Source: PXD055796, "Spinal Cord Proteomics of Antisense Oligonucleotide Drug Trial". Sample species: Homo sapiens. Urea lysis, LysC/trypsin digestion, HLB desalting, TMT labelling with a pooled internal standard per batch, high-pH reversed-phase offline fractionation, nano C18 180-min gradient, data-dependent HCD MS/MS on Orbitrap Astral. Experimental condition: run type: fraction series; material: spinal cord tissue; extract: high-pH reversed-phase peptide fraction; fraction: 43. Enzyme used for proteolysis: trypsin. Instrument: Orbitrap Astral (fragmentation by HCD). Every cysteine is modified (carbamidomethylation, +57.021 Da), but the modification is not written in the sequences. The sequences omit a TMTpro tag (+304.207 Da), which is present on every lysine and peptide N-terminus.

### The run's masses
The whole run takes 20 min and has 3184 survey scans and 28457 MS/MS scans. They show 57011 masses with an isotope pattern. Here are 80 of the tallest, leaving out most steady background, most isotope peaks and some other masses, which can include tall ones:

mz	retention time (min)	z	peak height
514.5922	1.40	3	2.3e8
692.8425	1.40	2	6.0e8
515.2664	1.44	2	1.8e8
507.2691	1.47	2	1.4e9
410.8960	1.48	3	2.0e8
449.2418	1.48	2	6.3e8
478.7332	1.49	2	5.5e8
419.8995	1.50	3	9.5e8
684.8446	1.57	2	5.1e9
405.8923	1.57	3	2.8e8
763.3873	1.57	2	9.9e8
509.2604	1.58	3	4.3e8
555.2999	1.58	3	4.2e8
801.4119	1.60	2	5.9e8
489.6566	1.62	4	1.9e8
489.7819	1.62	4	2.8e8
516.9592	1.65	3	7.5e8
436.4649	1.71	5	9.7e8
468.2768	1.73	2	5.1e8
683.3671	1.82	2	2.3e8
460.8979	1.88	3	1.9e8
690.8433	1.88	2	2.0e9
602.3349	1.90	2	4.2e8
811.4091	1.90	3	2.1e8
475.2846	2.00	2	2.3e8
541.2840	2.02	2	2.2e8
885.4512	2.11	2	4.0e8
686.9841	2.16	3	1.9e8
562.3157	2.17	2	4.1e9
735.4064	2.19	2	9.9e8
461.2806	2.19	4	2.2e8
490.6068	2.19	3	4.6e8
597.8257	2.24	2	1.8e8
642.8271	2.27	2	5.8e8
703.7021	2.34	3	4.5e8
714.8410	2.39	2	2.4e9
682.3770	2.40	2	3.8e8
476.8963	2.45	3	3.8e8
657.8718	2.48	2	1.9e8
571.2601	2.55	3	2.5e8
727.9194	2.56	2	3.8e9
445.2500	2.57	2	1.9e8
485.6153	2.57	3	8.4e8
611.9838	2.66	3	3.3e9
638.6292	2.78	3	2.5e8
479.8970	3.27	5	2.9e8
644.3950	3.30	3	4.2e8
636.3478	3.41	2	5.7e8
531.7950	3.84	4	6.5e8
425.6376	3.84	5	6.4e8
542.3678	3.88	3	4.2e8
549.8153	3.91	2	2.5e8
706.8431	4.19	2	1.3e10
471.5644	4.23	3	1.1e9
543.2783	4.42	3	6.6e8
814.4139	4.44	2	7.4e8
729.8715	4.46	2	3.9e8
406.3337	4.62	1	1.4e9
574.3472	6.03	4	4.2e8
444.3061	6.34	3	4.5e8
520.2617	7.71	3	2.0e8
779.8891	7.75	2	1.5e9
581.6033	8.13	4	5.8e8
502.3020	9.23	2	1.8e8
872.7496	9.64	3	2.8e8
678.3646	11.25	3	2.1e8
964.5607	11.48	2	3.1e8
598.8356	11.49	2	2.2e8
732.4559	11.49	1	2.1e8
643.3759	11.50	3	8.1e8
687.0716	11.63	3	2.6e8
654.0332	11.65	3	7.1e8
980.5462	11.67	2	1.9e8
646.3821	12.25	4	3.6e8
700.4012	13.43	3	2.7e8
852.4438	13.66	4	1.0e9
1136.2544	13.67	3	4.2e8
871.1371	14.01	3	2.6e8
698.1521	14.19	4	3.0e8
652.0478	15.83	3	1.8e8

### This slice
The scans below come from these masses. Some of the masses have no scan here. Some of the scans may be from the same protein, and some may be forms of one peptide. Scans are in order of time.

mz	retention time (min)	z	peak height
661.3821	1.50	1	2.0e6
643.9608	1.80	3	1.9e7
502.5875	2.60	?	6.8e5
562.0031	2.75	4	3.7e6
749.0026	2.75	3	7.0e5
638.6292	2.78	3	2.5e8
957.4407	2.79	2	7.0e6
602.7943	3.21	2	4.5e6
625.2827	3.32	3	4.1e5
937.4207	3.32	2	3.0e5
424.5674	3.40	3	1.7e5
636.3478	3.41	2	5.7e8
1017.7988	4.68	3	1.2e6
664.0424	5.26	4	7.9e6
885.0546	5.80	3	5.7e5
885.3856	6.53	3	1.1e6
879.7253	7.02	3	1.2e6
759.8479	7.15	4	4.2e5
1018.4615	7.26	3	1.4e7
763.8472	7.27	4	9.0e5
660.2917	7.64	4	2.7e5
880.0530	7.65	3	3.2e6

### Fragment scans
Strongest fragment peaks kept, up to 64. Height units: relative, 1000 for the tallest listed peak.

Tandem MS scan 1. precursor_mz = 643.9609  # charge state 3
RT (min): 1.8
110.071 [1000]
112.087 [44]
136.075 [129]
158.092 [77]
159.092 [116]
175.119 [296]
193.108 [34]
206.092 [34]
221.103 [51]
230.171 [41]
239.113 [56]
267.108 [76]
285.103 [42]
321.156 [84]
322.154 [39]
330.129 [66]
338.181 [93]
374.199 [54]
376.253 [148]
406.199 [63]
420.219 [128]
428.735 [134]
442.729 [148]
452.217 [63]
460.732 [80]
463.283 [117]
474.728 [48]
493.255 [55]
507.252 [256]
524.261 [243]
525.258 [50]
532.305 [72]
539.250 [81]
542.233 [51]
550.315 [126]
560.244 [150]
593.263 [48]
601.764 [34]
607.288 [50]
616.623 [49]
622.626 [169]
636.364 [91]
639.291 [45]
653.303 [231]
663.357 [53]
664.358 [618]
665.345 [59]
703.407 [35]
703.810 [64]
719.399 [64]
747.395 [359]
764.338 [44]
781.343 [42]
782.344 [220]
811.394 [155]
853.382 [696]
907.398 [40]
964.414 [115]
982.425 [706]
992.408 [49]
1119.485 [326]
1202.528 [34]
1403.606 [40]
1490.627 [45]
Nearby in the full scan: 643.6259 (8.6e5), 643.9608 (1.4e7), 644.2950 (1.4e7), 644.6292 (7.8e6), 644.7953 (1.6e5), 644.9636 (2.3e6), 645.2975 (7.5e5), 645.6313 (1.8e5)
Peptide call: ASSNM[Oxidation]HEAEEWYR
Probability correct: 0.99
Ion assignments: 110.071 -> immonium H, 112.087 -> immonium R-NH3, 136.075 -> immonium Y, 158.092 -> y1-NH3, 159.092 -> immonium W, 175.119 -> y1, 239.113 -> int(HE-CO), 267.108 -> int(HE), 285.103 -> int(M[Oxidation]H), 321.156 -> y2-NH3, 330.129 -> int(EAE), 338.181 -> y2, 376.253 -> b1, 463.283 -> b2, 474.728 -> b6^2, 524.261 -> y3, 532.305 -> b3-H2O, 539.250 -> b7^2, 550.315 -> b3, 560.244 -> y8^2, 622.626 -> p-CH4SO^3, 636.364 -> a4, 639.291 -> b9^2, 653.303 -> y4, 664.358 -> b4, 703.810 -> b10^2, 747.395 -> b5-CH4SO, 764.338 -> y5-H2O, 782.344 -> y5, 811.394 -> b5, 853.382 -> y6, 964.414 -> y7-H2O, 982.425 -> y7, 1119.485 -> y8, 1202.528 -> y9-CH4SO, 1490.627 -> y12-CH4SO

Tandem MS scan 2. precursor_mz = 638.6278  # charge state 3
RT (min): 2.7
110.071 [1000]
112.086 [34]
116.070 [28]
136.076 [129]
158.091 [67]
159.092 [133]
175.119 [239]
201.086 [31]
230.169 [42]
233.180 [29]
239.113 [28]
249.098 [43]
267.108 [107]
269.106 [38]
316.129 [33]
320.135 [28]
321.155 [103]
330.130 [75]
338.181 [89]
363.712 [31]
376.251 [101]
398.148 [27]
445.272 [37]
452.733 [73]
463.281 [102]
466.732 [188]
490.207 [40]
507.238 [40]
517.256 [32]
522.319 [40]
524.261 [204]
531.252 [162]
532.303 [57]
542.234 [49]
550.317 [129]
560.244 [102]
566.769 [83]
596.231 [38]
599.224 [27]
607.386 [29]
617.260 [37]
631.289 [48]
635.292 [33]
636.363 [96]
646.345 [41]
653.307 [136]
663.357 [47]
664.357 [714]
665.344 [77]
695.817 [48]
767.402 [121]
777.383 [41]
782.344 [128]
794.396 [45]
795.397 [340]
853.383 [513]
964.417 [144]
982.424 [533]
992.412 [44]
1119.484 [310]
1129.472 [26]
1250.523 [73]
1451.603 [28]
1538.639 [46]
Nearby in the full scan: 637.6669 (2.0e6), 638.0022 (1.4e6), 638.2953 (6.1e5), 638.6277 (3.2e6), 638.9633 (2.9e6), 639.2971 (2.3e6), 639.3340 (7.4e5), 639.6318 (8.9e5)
Against scan 1, the neutral mass is about 16.00 Da lighter. The peaks in common include that scan's y2, y3, y4, y5, y6, y7, y8 and y8^2. Moved by the same mass, divided by the ion's charge: scan 1's b5 to 795.397, b6^2 to 466.732, b7^2 to 531.252, b9^2 to 631.289, b10^2 to 695.817.
Peptide call: ASSNMHEAEEWYR
Probability correct: 0.99
Ion assignments: 110.071 -> immonium H, 112.086 -> immonium R-NH3, 136.076 -> immonium Y, 158.091 -> y1-NH3, 159.092 -> immonium W, 175.119 -> y1, 201.086 -> int(EA), 239.113 -> int(HE-CO), 249.098 -> int(HE-H2O), 267.108 -> int(HE), 269.106 -> int(MH), 316.129 -> int(EW), 321.155 -> y2-NH3, 330.130 -> int(EAE), 338.181 -> y2, 376.251 -> b1, 398.148 -> int(MHE), 445.272 -> b2-H2O, 463.281 -> b2, 466.732 -> b6^2, 507.238 -> y3-NH3, 522.319 -> a3, 524.261 -> y3, 531.252 -> b7^2, 532.303 -> b3-H2O, 550.317 -> b3, 560.244 -> y8^2, 566.769 -> b8^2, 631.289 -> b9^2, 635.292 -> y4-H2O, 636.363 -> a4, 646.345 -> b4-H2O, 653.307 -> y4, 664.357 -> b4, 695.817 -> b10^2, 767.402 -> a5, 777.383 -> b5-H2O, 782.344 -> y5, 795.397 -> b5, 853.383 -> y6, 964.417 -> y7-H2O, 982.424 -> y7, 1119.484 -> y8, 1250.523 -> y9, 1451.603 -> y11, 1538.639 -> y12

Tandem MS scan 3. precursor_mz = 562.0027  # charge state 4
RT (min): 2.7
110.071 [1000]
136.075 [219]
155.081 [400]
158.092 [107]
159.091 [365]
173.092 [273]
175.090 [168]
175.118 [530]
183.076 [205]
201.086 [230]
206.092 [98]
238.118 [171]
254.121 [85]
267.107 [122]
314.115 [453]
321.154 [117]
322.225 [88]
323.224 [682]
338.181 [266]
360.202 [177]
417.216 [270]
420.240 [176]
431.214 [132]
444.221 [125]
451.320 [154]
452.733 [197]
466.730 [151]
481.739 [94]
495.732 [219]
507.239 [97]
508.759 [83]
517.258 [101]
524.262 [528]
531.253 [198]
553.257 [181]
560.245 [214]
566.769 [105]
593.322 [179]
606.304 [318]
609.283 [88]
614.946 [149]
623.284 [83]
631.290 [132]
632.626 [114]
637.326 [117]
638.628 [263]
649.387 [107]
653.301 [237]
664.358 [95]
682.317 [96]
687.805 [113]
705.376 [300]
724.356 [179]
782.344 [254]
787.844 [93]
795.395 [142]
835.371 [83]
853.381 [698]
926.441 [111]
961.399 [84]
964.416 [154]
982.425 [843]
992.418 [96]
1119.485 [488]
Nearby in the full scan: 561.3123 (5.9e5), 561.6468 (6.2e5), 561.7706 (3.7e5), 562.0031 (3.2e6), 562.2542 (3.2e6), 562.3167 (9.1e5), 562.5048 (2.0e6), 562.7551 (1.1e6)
Against scan 2, the neutral mass is about 331.12 Da heavier. The two peak together, so the shorter may have broken off the longer in the ion source. Shared peaks include scan 2's y2, y3, y4, y5, y6, y7, y8 and y8^2.
Peptide call: EAMASSNMHEAEEWYR
Probability correct: 0.99
Ion assignments: 110.071 -> immonium H, 136.075 -> immonium Y, 158.092 -> y1-NH3, 159.091 -> immonium W, 173.092 -> int(EA-CO), 175.118 -> y1, 183.076 -> int(EA-H2O), 201.086 -> int(EA), 254.121 -> y3-NH3^2, 267.107 -> int(HE), 321.154 -> y2-NH3, 338.181 -> y2, 524.262 -> y3, 560.245 -> y8^2, 623.284 -> b9-H2O^2, 653.301 -> y4, 687.805 -> b10-H2O^2, 782.344 -> y5, 787.844 -> b12-H2O^2, 835.371 -> y6-H2O, 853.381 -> y6, 964.416 -> y7-H2O, 982.425 -> y7, 1119.485 -> y8

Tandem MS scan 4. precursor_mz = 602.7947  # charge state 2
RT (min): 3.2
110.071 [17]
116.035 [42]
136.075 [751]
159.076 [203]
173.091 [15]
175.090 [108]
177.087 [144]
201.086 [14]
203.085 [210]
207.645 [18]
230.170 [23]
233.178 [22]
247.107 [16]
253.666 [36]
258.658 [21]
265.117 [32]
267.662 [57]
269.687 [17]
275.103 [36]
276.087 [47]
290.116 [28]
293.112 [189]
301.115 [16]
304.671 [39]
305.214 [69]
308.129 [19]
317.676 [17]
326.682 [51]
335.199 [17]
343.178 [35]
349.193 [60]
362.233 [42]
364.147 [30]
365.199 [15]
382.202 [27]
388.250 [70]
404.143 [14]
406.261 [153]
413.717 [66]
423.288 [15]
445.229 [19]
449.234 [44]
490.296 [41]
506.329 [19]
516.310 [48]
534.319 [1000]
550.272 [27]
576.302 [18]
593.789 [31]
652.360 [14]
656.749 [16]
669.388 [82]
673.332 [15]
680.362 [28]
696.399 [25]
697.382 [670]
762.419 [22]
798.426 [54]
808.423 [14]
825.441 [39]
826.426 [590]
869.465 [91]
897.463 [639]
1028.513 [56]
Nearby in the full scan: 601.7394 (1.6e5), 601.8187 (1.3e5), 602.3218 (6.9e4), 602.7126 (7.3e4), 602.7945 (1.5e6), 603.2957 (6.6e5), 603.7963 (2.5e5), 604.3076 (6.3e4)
Peptide call: TQYEAMAS
Probability correct: 0.99
Ion assignments: 136.075 -> immonium Y, 159.076 -> y2-H2O, 173.091 -> int(EA-CO), 175.090 -> int(AM-CO), 177.087 -> y2, 201.086 -> int(EA), 203.085 -> int(AM), 265.117 -> int(YE-CO), 275.103 -> int(YE-H2O), 290.116 -> y3-H2O, 293.112 -> int(YE), 305.214 -> intact tag, 308.129 -> y3, 364.147 -> int(YEA), 406.261 -> b1, 506.329 -> a2, 516.310 -> b2-H2O, 534.319 -> b2, 593.789 -> p-H2O^2, 669.388 -> a3, 680.362 -> b3-NH3, 697.382 -> b3, 798.426 -> a4, 808.423 -> b4-H2O, 826.426 -> b4, 869.465 -> a5, 897.463 -> b5, 1028.513 -> b6

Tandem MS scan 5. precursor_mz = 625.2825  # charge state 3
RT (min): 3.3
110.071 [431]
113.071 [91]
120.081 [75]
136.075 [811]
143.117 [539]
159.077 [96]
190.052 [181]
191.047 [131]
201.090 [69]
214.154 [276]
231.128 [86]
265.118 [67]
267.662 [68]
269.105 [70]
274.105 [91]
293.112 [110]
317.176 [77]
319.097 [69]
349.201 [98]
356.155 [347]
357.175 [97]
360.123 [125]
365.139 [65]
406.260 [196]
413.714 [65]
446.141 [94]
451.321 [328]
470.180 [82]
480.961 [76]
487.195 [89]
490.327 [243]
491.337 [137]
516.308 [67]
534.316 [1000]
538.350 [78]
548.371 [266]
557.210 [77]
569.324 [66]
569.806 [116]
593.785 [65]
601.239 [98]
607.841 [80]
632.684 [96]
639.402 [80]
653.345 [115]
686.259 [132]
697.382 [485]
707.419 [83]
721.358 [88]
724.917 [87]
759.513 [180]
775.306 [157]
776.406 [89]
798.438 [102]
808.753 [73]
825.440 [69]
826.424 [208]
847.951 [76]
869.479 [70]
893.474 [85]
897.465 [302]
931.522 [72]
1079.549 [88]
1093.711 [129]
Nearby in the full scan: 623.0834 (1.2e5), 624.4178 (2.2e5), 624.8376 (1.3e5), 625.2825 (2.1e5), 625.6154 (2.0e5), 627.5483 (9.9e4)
Compared with scan 4, the neutral mass is about 669.25 Da heavier. Shared peaks include scan 4's b1, b2, b3, b4 and b5.
Peptide call: TQYEAMASSNMHEA
Probability correct: 0.99
Ion assignments: 110.071 -> immonium H, 136.075 -> immonium Y, 159.077 -> int(AS), 201.090 -> y2-H2O, 265.118 -> int(YE-CO), 269.105 -> int(MH), 293.112 -> int(YE), 356.155 -> y3, 406.260 -> b1, 470.180 -> int(SNMH), 487.195 -> y4, 516.308 -> b2-H2O, 534.316 -> b2, 601.239 -> y5, 697.382 -> b3, 775.306 -> y7, 826.424 -> b4, 897.465 -> b5

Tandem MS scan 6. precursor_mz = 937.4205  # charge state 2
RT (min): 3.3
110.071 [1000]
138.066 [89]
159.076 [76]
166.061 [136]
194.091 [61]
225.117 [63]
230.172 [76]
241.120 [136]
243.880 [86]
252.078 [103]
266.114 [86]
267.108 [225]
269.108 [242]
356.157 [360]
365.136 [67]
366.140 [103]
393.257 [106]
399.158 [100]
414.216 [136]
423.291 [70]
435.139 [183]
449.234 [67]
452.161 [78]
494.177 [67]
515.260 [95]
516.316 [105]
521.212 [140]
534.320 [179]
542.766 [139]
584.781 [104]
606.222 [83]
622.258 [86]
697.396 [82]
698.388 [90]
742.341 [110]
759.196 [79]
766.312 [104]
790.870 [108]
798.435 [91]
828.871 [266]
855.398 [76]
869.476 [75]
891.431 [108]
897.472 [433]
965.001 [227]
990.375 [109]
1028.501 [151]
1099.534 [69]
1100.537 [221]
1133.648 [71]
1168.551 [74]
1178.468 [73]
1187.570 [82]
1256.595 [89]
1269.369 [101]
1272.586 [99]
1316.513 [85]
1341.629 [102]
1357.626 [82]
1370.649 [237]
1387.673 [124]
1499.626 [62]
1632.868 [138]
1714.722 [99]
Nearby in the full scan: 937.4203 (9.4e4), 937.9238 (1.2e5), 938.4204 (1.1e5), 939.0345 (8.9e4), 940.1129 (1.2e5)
Same neutral mass as scan 5, in a different charge state and at about the same time. Recurring here: scan 5's b2, b3, b5 and y3.
Peptide call: TQYEAMASSNMHEA
Probability correct: 0.99
Ion assignments: 110.071 -> immonium H, 356.157 -> y3, 516.316 -> b2-H2O, 534.320 -> b2, 697.396 -> b3, 869.476 -> a5, 897.472 -> b5, 1028.501 -> b6, 1099.534 -> b7, 1168.551 -> b8-H2O, 1256.595 -> b9-NH3, 1370.649 -> b10-NH3, 1387.673 -> b10

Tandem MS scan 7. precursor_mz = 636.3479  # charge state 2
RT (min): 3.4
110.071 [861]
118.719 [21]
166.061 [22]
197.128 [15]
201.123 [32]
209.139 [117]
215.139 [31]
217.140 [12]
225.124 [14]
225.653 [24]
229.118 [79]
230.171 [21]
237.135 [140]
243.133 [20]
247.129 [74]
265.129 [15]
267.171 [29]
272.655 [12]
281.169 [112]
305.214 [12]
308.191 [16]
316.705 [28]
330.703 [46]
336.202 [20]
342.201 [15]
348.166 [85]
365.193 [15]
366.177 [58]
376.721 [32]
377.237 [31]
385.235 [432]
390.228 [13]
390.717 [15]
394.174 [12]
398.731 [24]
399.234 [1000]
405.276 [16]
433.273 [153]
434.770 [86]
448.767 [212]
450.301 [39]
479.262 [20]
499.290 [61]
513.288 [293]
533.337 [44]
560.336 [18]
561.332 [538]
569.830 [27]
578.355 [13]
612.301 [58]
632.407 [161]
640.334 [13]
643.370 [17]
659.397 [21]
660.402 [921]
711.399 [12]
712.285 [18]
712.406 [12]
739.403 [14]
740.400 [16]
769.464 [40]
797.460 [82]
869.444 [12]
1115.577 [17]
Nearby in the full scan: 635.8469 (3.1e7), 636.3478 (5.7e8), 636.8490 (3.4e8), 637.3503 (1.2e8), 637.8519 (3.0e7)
Peptide call: QQVHVELD
Probability correct: 0.99
Ion assignments: 110.071 -> immonium H, 209.139 -> int(VH-CO), 215.139 -> int(EL-CO), 225.124 -> int(EL-H2O), 229.118 -> y2-H2O, 237.135 -> int(VH), 243.133 -> int(EL), 247.129 -> y2, 305.214 -> intact tag, 336.202 -> int(VHV), 342.201 -> int(VEL), 348.166 -> int(HVE-H2O), 365.193 -> int(QVH), 366.177 -> int(HVE), 390.228 -> b4-H2O^2, 390.717 -> b4-NH3^2, 399.234 -> b4^2, 405.276 -> a1, 433.273 -> b1, 448.767 -> b5^2, 479.262 -> int(HVEL), 513.288 -> b6^2, 533.337 -> a2, 561.332 -> b2, 569.830 -> b7^2, 612.301 -> y5, 632.407 -> a3, 643.370 -> b3-NH3, 660.402 -> b3, 769.464 -> a4, 797.460 -> b4

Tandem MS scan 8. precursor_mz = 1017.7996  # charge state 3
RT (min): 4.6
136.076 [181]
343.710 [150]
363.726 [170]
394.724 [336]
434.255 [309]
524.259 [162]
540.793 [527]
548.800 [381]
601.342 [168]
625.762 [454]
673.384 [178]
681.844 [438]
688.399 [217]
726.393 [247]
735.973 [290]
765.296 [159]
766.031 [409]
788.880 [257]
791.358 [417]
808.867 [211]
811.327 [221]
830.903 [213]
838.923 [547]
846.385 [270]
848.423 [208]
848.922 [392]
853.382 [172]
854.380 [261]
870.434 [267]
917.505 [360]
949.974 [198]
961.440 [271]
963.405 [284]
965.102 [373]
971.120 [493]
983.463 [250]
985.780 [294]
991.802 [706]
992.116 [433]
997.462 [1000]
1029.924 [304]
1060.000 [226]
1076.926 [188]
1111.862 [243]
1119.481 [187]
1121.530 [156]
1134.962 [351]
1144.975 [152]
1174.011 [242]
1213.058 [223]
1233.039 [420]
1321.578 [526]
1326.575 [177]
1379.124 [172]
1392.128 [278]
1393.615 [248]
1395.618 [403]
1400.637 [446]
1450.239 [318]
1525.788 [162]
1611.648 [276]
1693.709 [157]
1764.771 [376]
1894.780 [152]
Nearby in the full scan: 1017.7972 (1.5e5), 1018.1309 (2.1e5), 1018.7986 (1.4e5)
Peptide call: EIRTQYEAM[Oxidation]ASSNMHEAEEWYR
Probability correct: 0.40
Alternative assignments: EIRTQYEAMASSNM[Oxidation]HEAEEWYR, probability 0.20; something else, probability 0.40
These differ only in where the modification sits.
Ion assignments for the first candidate: 136.076 -> immonium Y, 343.710 -> b3-NH3^2, 434.255 -> b1, 524.259 -> y3, 625.762 -> y9^2, 853.382 -> y6, 1119.481 -> y8

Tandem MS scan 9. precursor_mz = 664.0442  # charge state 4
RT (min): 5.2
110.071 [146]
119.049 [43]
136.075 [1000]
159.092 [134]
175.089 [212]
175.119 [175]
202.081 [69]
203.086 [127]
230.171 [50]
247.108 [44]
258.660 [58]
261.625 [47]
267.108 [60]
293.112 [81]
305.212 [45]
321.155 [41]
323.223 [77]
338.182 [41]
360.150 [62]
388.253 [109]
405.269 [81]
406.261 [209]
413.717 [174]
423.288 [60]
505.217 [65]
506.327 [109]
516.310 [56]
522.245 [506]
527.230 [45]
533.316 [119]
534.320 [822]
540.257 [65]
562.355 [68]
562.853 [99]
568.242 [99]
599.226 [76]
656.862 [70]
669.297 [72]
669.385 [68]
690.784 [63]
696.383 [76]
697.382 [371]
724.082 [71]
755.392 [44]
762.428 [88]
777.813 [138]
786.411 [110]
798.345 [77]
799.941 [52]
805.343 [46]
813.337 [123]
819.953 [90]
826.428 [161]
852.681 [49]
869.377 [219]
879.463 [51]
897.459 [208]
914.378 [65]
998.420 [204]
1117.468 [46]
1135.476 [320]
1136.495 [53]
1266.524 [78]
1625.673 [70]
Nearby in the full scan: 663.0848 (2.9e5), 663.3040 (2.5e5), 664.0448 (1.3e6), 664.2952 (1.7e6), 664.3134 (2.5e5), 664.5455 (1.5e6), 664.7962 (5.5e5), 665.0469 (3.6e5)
Against scan 6, this peptide measures about 779.32 Da heavier. Recurring here: scan 6's b2, b3 and b5. Shifted by that mass: scan 6's y3 to 1135.476 (y8 here).
Peptide call: TQYEAMASSNMHEAEEW[Oxidation]YR
Probability correct: 0.99
Ion assignments: 110.071 -> immonium H, 136.075 -> immonium Y, 159.092 -> immonium W, 175.089 -> int(AM-CO), 175.119 -> y1, 202.081 -> int(SN), 203.086 -> int(AM), 267.108 -> int(HE), 293.112 -> int(YE), 305.212 -> intact tag, 321.155 -> y2-NH3, 338.182 -> y2, 360.150 -> int(ASSN), 406.261 -> b1, 506.327 -> a2, 516.310 -> b2-H2O, 522.245 -> y3-H2O, 534.320 -> b2, 540.257 -> y3, 568.242 -> y8^2, 669.297 -> y4, 669.385 -> a3, 690.784 -> y10^2, 697.382 -> b3, 777.813 -> y12^2, 798.345 -> y5, 813.337 -> y13^2, 826.428 -> b4, 869.377 -> y6, 879.463 -> b5-H2O, 897.459 -> b5, 914.378 -> y15^2, 998.420 -> y7, 1117.468 -> y8-H2O, 1135.476 -> y8, 1266.524 -> y9, 1625.673 -> y13

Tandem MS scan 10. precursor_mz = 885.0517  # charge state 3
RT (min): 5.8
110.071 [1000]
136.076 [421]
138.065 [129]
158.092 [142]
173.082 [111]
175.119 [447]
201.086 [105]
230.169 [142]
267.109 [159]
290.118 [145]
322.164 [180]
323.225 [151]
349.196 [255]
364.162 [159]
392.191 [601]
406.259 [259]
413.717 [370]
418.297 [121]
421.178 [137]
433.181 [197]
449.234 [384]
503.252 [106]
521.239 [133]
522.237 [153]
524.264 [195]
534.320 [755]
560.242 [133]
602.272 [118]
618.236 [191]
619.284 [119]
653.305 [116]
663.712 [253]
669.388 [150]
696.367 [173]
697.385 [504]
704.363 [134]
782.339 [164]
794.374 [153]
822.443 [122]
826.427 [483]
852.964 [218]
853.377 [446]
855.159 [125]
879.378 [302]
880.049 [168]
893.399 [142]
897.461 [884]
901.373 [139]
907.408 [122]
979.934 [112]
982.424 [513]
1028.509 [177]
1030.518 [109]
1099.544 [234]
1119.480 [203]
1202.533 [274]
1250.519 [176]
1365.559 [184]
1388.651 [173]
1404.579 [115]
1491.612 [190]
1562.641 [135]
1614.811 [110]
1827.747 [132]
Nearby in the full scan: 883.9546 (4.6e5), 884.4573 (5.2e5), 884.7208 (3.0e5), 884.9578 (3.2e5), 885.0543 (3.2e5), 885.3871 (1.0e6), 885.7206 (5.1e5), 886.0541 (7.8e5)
The same neutral mass as scan 9, at another charge. A modification may sit on another residue here, which would move the fragments between the two sites. The peaks in common include scan 9's b1, b2, b3, b4, b5 and y1.
Peptide call: TQYEAMASSNM[Oxidation]HEAEEWYR
Probability correct: 0.85
Alternative assignments: something else, probability 0.15
Ion assignments: 110.071 -> immonium H, 136.076 -> immonium Y, 158.092 -> y1-NH3, 175.119 -> y1, 201.086 -> int(EA), 267.109 -> int(HE), 290.118 -> int(MAS), 406.259 -> b1, 524.264 -> y3, 534.320 -> b2, 560.242 -> y8^2, 653.305 -> y4, 669.388 -> a3, 697.385 -> b3, 782.339 -> y5, 826.427 -> b4, 853.377 -> y6, 879.378 -> p-NH3^3, 897.461 -> b5, 982.424 -> y7, 1028.509 -> b6, 1099.544 -> b7, 1119.480 -> y8, 1827.747 -> y15

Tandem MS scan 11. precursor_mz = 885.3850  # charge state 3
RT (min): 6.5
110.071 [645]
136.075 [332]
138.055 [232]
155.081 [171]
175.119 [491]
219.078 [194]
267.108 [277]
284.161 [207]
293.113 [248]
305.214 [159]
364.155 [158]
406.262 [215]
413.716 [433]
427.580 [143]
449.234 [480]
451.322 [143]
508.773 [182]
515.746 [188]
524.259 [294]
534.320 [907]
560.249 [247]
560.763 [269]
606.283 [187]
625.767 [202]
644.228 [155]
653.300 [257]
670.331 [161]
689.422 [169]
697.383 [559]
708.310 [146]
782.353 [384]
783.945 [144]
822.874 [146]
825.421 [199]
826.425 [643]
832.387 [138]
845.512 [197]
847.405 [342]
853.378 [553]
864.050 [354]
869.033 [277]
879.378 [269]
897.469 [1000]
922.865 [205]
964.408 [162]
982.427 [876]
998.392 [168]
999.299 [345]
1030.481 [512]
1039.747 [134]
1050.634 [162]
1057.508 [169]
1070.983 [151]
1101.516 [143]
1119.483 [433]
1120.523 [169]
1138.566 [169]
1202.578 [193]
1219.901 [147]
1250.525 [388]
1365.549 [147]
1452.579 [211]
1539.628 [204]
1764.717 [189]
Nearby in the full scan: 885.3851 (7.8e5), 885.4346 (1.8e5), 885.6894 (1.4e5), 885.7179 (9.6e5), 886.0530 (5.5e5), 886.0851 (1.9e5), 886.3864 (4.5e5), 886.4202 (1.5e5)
Compared with scan 9, the neutral mass is about 0.99 Da heavier. Shared peaks include scan 9's b1, b2, b3, b4, b5 and y1.
Peptide call: TQYEAM[Oxidation]ASSN[Deamidated]MHEAEEWYR
Probability correct: 0.99
Ion assignments: 110.071 -> immonium H, 136.075 -> immonium Y, 175.119 -> y1, 219.078 -> int(AM[Oxidation]), 267.108 -> int(HE), 293.113 -> int(YE), 305.214 -> intact tag, 406.262 -> b1, 524.259 -> y3, 534.320 -> b2, 560.249 -> y8^2, 625.767 -> y9^2, 653.300 -> y4, 697.383 -> b3, 782.353 -> y5, 826.425 -> b4, 853.378 -> y6, 864.050 -> p-CH4SO^3, 879.378 -> p-H2O^3, 897.469 -> b5, 964.408 -> y7-H2O, 982.427 -> y7, 1119.483 -> y8, 1138.566 -> b8-CH4SO, 1202.578 -> b8, 1250.525 -> y9, 1365.549 -> y10, 1452.579 -> y11, 1539.628 -> y12, 1764.717 -> y15-CH4SO

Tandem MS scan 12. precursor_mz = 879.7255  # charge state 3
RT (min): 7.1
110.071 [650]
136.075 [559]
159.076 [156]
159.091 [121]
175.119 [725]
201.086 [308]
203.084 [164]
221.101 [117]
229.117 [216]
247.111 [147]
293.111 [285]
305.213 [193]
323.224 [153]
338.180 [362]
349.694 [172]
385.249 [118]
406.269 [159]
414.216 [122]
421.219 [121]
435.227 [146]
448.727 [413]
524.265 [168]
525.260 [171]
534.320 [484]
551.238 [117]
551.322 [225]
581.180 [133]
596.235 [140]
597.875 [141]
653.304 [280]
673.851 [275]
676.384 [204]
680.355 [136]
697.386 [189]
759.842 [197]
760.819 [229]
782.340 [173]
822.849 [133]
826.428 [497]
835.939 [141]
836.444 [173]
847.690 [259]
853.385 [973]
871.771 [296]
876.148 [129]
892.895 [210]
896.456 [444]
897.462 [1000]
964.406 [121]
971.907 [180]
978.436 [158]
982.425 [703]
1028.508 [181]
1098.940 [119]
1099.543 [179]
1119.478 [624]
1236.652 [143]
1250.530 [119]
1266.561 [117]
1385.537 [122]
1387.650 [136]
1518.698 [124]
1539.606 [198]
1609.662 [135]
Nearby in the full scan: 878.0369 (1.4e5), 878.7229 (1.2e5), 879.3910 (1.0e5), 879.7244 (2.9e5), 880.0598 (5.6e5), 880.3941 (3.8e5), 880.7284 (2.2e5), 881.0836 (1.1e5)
Relative to scan 10, this peptide measures about 15.98 Da lighter. The peaks in common include scan 10's b7, y1, y3, y4, y5, y6, y7 and y8.
Peptide call: TQYEAMASSNMHEAEEWYR
Probability correct: 0.99
Ion assignments: 110.071 -> immonium H, 136.075 -> immonium Y, 159.076 -> int(AS), 159.091 -> immonium W, 175.119 -> y1, 201.086 -> int(EA), 203.084 -> int(AM), 293.111 -> int(YE), 305.213 -> intact tag, 338.180 -> y2, 406.269 -> b1, 524.265 -> y3, 534.320 -> b2, 551.238 -> y8-H2O^2, 653.304 -> y4, 680.355 -> b3-NH3, 697.386 -> b3, 760.819 -> y12-H2O^2, 782.340 -> y5, 826.428 -> b4, 853.385 -> y6, 892.895 -> b13^2, 897.462 -> b5, 964.406 -> y7-H2O, 982.425 -> y7, 1028.508 -> b6, 1099.543 -> b7, 1119.478 -> y8, 1250.530 -> y9, 1387.650 -> b10, 1518.698 -> b11, 1609.662 -> y13

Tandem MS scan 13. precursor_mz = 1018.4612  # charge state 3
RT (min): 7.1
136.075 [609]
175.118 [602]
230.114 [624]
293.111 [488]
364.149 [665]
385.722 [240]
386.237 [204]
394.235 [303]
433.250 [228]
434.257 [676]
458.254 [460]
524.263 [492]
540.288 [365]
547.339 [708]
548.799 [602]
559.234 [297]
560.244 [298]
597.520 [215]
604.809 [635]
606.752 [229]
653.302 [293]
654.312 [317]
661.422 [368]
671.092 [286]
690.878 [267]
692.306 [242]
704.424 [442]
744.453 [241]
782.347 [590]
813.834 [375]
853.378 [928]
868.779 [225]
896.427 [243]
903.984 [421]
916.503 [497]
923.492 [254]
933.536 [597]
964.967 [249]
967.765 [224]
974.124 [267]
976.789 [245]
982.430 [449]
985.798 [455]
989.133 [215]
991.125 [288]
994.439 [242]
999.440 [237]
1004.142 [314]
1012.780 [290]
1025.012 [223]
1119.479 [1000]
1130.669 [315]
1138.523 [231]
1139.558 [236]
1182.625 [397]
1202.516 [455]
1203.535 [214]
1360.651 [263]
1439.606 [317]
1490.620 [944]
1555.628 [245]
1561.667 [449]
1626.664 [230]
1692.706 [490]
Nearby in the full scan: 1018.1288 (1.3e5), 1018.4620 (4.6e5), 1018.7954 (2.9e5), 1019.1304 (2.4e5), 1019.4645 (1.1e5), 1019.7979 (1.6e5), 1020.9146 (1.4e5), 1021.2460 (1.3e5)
Peptide call: EIRTQ[Deamidated]YEAMASSNM[Oxidation]HEAEEWYR with an M+1 precursor
Probability correct: 0.80
Alternative assignments: something else, probability 0.20
Ion assignments: 136.075 -> immonium Y, 175.118 -> y1, 364.149 -> int(YEA), 394.235 -> b4-NH3^2, 434.257 -> b1, 524.263 -> y3, 540.288 -> b6-NH3^2, 547.339 -> b2, 548.799 -> b6^2, 560.244 -> y8^2, 604.809 -> b7-NH3^2, 653.302 -> y4, 782.347 -> y5, 853.378 -> y6, 916.503 -> b5-NH3, 933.536 -> b5, 982.430 -> y7, 1119.479 -> y8, 1202.516 -> y9-CH4SO, 1439.606 -> b21^2, 1490.620 -> y12-CH4SO, 1561.667 -> y13-CH4SO, 1692.706 -> y14-CH4SO

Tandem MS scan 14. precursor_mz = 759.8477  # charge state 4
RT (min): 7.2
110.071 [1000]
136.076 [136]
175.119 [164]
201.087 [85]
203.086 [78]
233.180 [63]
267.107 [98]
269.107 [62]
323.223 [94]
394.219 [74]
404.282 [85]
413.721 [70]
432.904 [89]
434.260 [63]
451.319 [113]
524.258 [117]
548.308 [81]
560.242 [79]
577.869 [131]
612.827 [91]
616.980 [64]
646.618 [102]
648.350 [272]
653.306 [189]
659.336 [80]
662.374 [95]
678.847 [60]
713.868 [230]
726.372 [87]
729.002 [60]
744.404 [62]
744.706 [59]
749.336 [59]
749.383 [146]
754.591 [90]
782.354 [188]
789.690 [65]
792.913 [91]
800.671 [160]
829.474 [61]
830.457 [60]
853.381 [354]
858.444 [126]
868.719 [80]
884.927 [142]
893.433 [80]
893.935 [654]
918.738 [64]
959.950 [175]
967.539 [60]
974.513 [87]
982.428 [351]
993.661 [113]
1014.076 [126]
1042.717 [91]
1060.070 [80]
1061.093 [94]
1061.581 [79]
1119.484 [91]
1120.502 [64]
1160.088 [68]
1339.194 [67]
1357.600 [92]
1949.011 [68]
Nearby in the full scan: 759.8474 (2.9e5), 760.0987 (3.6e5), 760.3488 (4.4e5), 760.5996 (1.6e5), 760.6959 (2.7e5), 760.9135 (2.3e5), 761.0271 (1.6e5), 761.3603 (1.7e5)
Relative to scan 11, the neutral mass is about 382.23 Da heavier. The peaks in common include that scan's y1, y3, y4, y5, y6, y7, y8 and y8^2.
Peptide call: EIRTQYEAMASSN[Deamidated]MHEAEEWYR
Probability correct: 0.95
Ion assignments: 110.071 -> immonium H, 136.076 -> immonium Y, 175.119 -> y1, 201.087 -> int(EA), 203.086 -> int(AM), 267.107 -> int(HE), 269.107 -> int(MH), 434.260 -> b1, 524.258 -> y3, 548.308 -> b6^2, 560.242 -> y8^2, 612.827 -> b7^2, 648.350 -> b8^2, 653.306 -> y4, 713.868 -> b9^2, 749.383 -> b10^2, 782.354 -> y5, 792.913 -> b11^2, 853.381 -> y6, 884.927 -> b13-H2O^2, 893.935 -> b13^2, 982.428 -> y7, 1119.484 -> y8

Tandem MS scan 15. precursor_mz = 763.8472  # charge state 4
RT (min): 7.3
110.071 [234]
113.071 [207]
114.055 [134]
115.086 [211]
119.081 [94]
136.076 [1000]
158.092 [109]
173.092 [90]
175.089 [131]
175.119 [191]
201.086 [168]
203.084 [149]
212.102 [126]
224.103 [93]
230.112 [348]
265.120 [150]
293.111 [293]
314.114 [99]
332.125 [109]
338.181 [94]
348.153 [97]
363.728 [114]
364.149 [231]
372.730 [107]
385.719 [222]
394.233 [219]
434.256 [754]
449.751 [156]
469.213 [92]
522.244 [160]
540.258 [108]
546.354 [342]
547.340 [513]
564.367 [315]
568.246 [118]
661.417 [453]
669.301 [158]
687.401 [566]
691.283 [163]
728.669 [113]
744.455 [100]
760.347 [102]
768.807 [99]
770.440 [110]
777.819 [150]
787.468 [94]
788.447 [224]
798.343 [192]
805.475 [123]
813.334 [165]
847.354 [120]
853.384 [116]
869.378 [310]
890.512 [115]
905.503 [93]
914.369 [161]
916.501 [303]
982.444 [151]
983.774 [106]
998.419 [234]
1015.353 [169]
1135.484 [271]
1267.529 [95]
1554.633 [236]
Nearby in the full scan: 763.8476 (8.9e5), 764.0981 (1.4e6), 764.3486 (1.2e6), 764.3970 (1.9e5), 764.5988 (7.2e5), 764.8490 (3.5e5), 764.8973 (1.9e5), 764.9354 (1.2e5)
Peptide call: EIRTQYEAMASSNMHEAEEW[Oxidation]YR with an M+1 precursor
Probability correct: 0.65
Alternative assignments: something else, probability 0.35
Ion assignments: 110.071 -> immonium H, 136.076 -> immonium Y, 158.092 -> y1-NH3, 173.092 -> int(EA-CO), 175.089 -> int(AM-CO), 175.119 -> y1, 201.086 -> int(EA), 203.084 -> int(AM), 212.102 -> int(TQ-H2O), 230.112 -> int(TQ), 265.120 -> int(YE-CO), 293.111 -> int(YE), 314.114 -> int(EW[Oxidation]-H2O), 332.125 -> int(EW[Oxidation]), 338.181 -> y2, 364.149 -> int(YEA), 394.233 -> b4-NH3^2, 434.256 -> b1, 522.244 -> y3-H2O, 540.258 -> y3, 547.340 -> b2, 568.246 -> y8^2, 669.301 -> y4, 768.807 -> y12-H2O^2, 777.819 -> y12^2, 787.468 -> b4-NH3, 798.343 -> y5, 813.334 -> y13^2, 869.378 -> y6, 914.369 -> y15^2, 998.419 -> y7, 1135.484 -> y8, 1554.633 -> y12

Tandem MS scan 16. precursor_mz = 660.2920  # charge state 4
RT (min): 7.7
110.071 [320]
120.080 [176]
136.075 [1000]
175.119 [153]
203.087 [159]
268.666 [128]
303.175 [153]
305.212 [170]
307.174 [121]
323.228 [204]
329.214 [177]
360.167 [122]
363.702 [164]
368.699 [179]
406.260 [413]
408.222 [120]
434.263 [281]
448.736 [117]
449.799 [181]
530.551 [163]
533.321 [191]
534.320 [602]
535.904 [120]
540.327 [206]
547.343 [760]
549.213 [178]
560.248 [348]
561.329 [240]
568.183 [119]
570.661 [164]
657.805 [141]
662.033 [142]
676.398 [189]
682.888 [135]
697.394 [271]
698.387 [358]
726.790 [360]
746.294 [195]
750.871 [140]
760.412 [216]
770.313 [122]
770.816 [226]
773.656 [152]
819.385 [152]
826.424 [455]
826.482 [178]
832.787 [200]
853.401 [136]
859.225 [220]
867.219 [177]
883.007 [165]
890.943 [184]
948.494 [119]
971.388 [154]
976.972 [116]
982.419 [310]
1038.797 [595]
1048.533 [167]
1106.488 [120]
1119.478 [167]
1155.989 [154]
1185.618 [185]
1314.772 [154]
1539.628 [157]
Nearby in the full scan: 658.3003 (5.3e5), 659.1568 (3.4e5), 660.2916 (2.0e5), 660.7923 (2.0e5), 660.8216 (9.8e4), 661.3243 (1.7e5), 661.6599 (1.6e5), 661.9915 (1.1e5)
Compared with scan 12, this peptide measures about 0.98 Da heavier. Shared peaks include scan 12's b1, b2, b3, b4, y1, y6, y7 and y8.
Peptide call: TQYEAMASSN[Deamidated]MHEAEEWYR
Probability correct: 0.95
Ion assignments: 110.071 -> immonium H, 136.075 -> immonium Y, 175.119 -> y1, 305.212 -> intact tag, 406.260 -> b1, 534.320 -> b2, 560.248 -> y8^2, 697.394 -> b3, 726.790 -> y11^2, 770.313 -> y12^2, 770.816 -> y12^2 iso1, 826.424 -> b4, 853.401 -> y6, 971.388 -> y16^2, 982.419 -> y7, 1119.478 -> y8, 1539.628 -> y12

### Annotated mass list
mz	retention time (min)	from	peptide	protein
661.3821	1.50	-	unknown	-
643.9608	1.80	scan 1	ASSNM[Oxidation]HEAEEWYR	GFAP
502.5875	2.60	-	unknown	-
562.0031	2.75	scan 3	EAMASSNMHEAEEWYR	GFAP
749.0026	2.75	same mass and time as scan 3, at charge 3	EAMASSNMHEAEEWYR	GFAP
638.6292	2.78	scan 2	ASSNMHEAEEWYR	GFAP
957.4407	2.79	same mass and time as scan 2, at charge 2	ASSNMHEAEEWYR	GFAP
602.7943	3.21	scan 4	TQYEAMAS	GFAP
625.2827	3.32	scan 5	TQYEAMASSNMHEA	GFAP
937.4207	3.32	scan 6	TQYEAMASSNMHEA	GFAP
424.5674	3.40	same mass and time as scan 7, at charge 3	QQVHVELD	GFAP
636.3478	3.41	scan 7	QQVHVELD	GFAP
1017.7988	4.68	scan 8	EIRTQYEAM[Oxidation]ASSNMHEAEEWYR (only a guess)	GFAP, if the peptide is right
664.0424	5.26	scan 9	TQYEAMASSNMHEAEEW[Oxidation]YR	GFAP
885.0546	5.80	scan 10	TQYEAMASSNM[Oxidation]HEAEEWYR	GFAP
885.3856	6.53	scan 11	TQYEAM[Oxidation]ASSN[Deamidated]MHEAEEWYR	GFAP
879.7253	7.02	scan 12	TQYEAMASSNMHEAEEWYR	GFAP
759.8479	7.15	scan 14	EIRTQYEAMASSN[Deamidated]MHEAEEWYR	GFAP
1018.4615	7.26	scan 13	EIRTQ[Deamidated]YEAMASSNM[Oxidation]HEAEEWYR with an M+1 precursor (uncertain)	GFAP, if the peptide is right
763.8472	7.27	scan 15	EIRTQYEAMASSNMHEAEEW[Oxidation]YR with an M+1 precursor (uncertain)	GFAP, if the peptide is right
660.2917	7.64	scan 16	TQYEAMASSN[Deamidated]MHEAEEWYR	GFAP
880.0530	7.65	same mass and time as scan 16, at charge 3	TQYEAMASSN[Deamidated]MHEAEEWYR	GFAP

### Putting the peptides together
- Scans 1, 2, 3, 4, 5, 6, 7, 9, 10, 11, 12, 14 and 16: 7 peptides of Glial fibrillary acidic protein (GFAP, P14136). These scans cover residues 218-225 and 237-258 of its 432 residues. Scans 8, 13 and 15 may belong here too.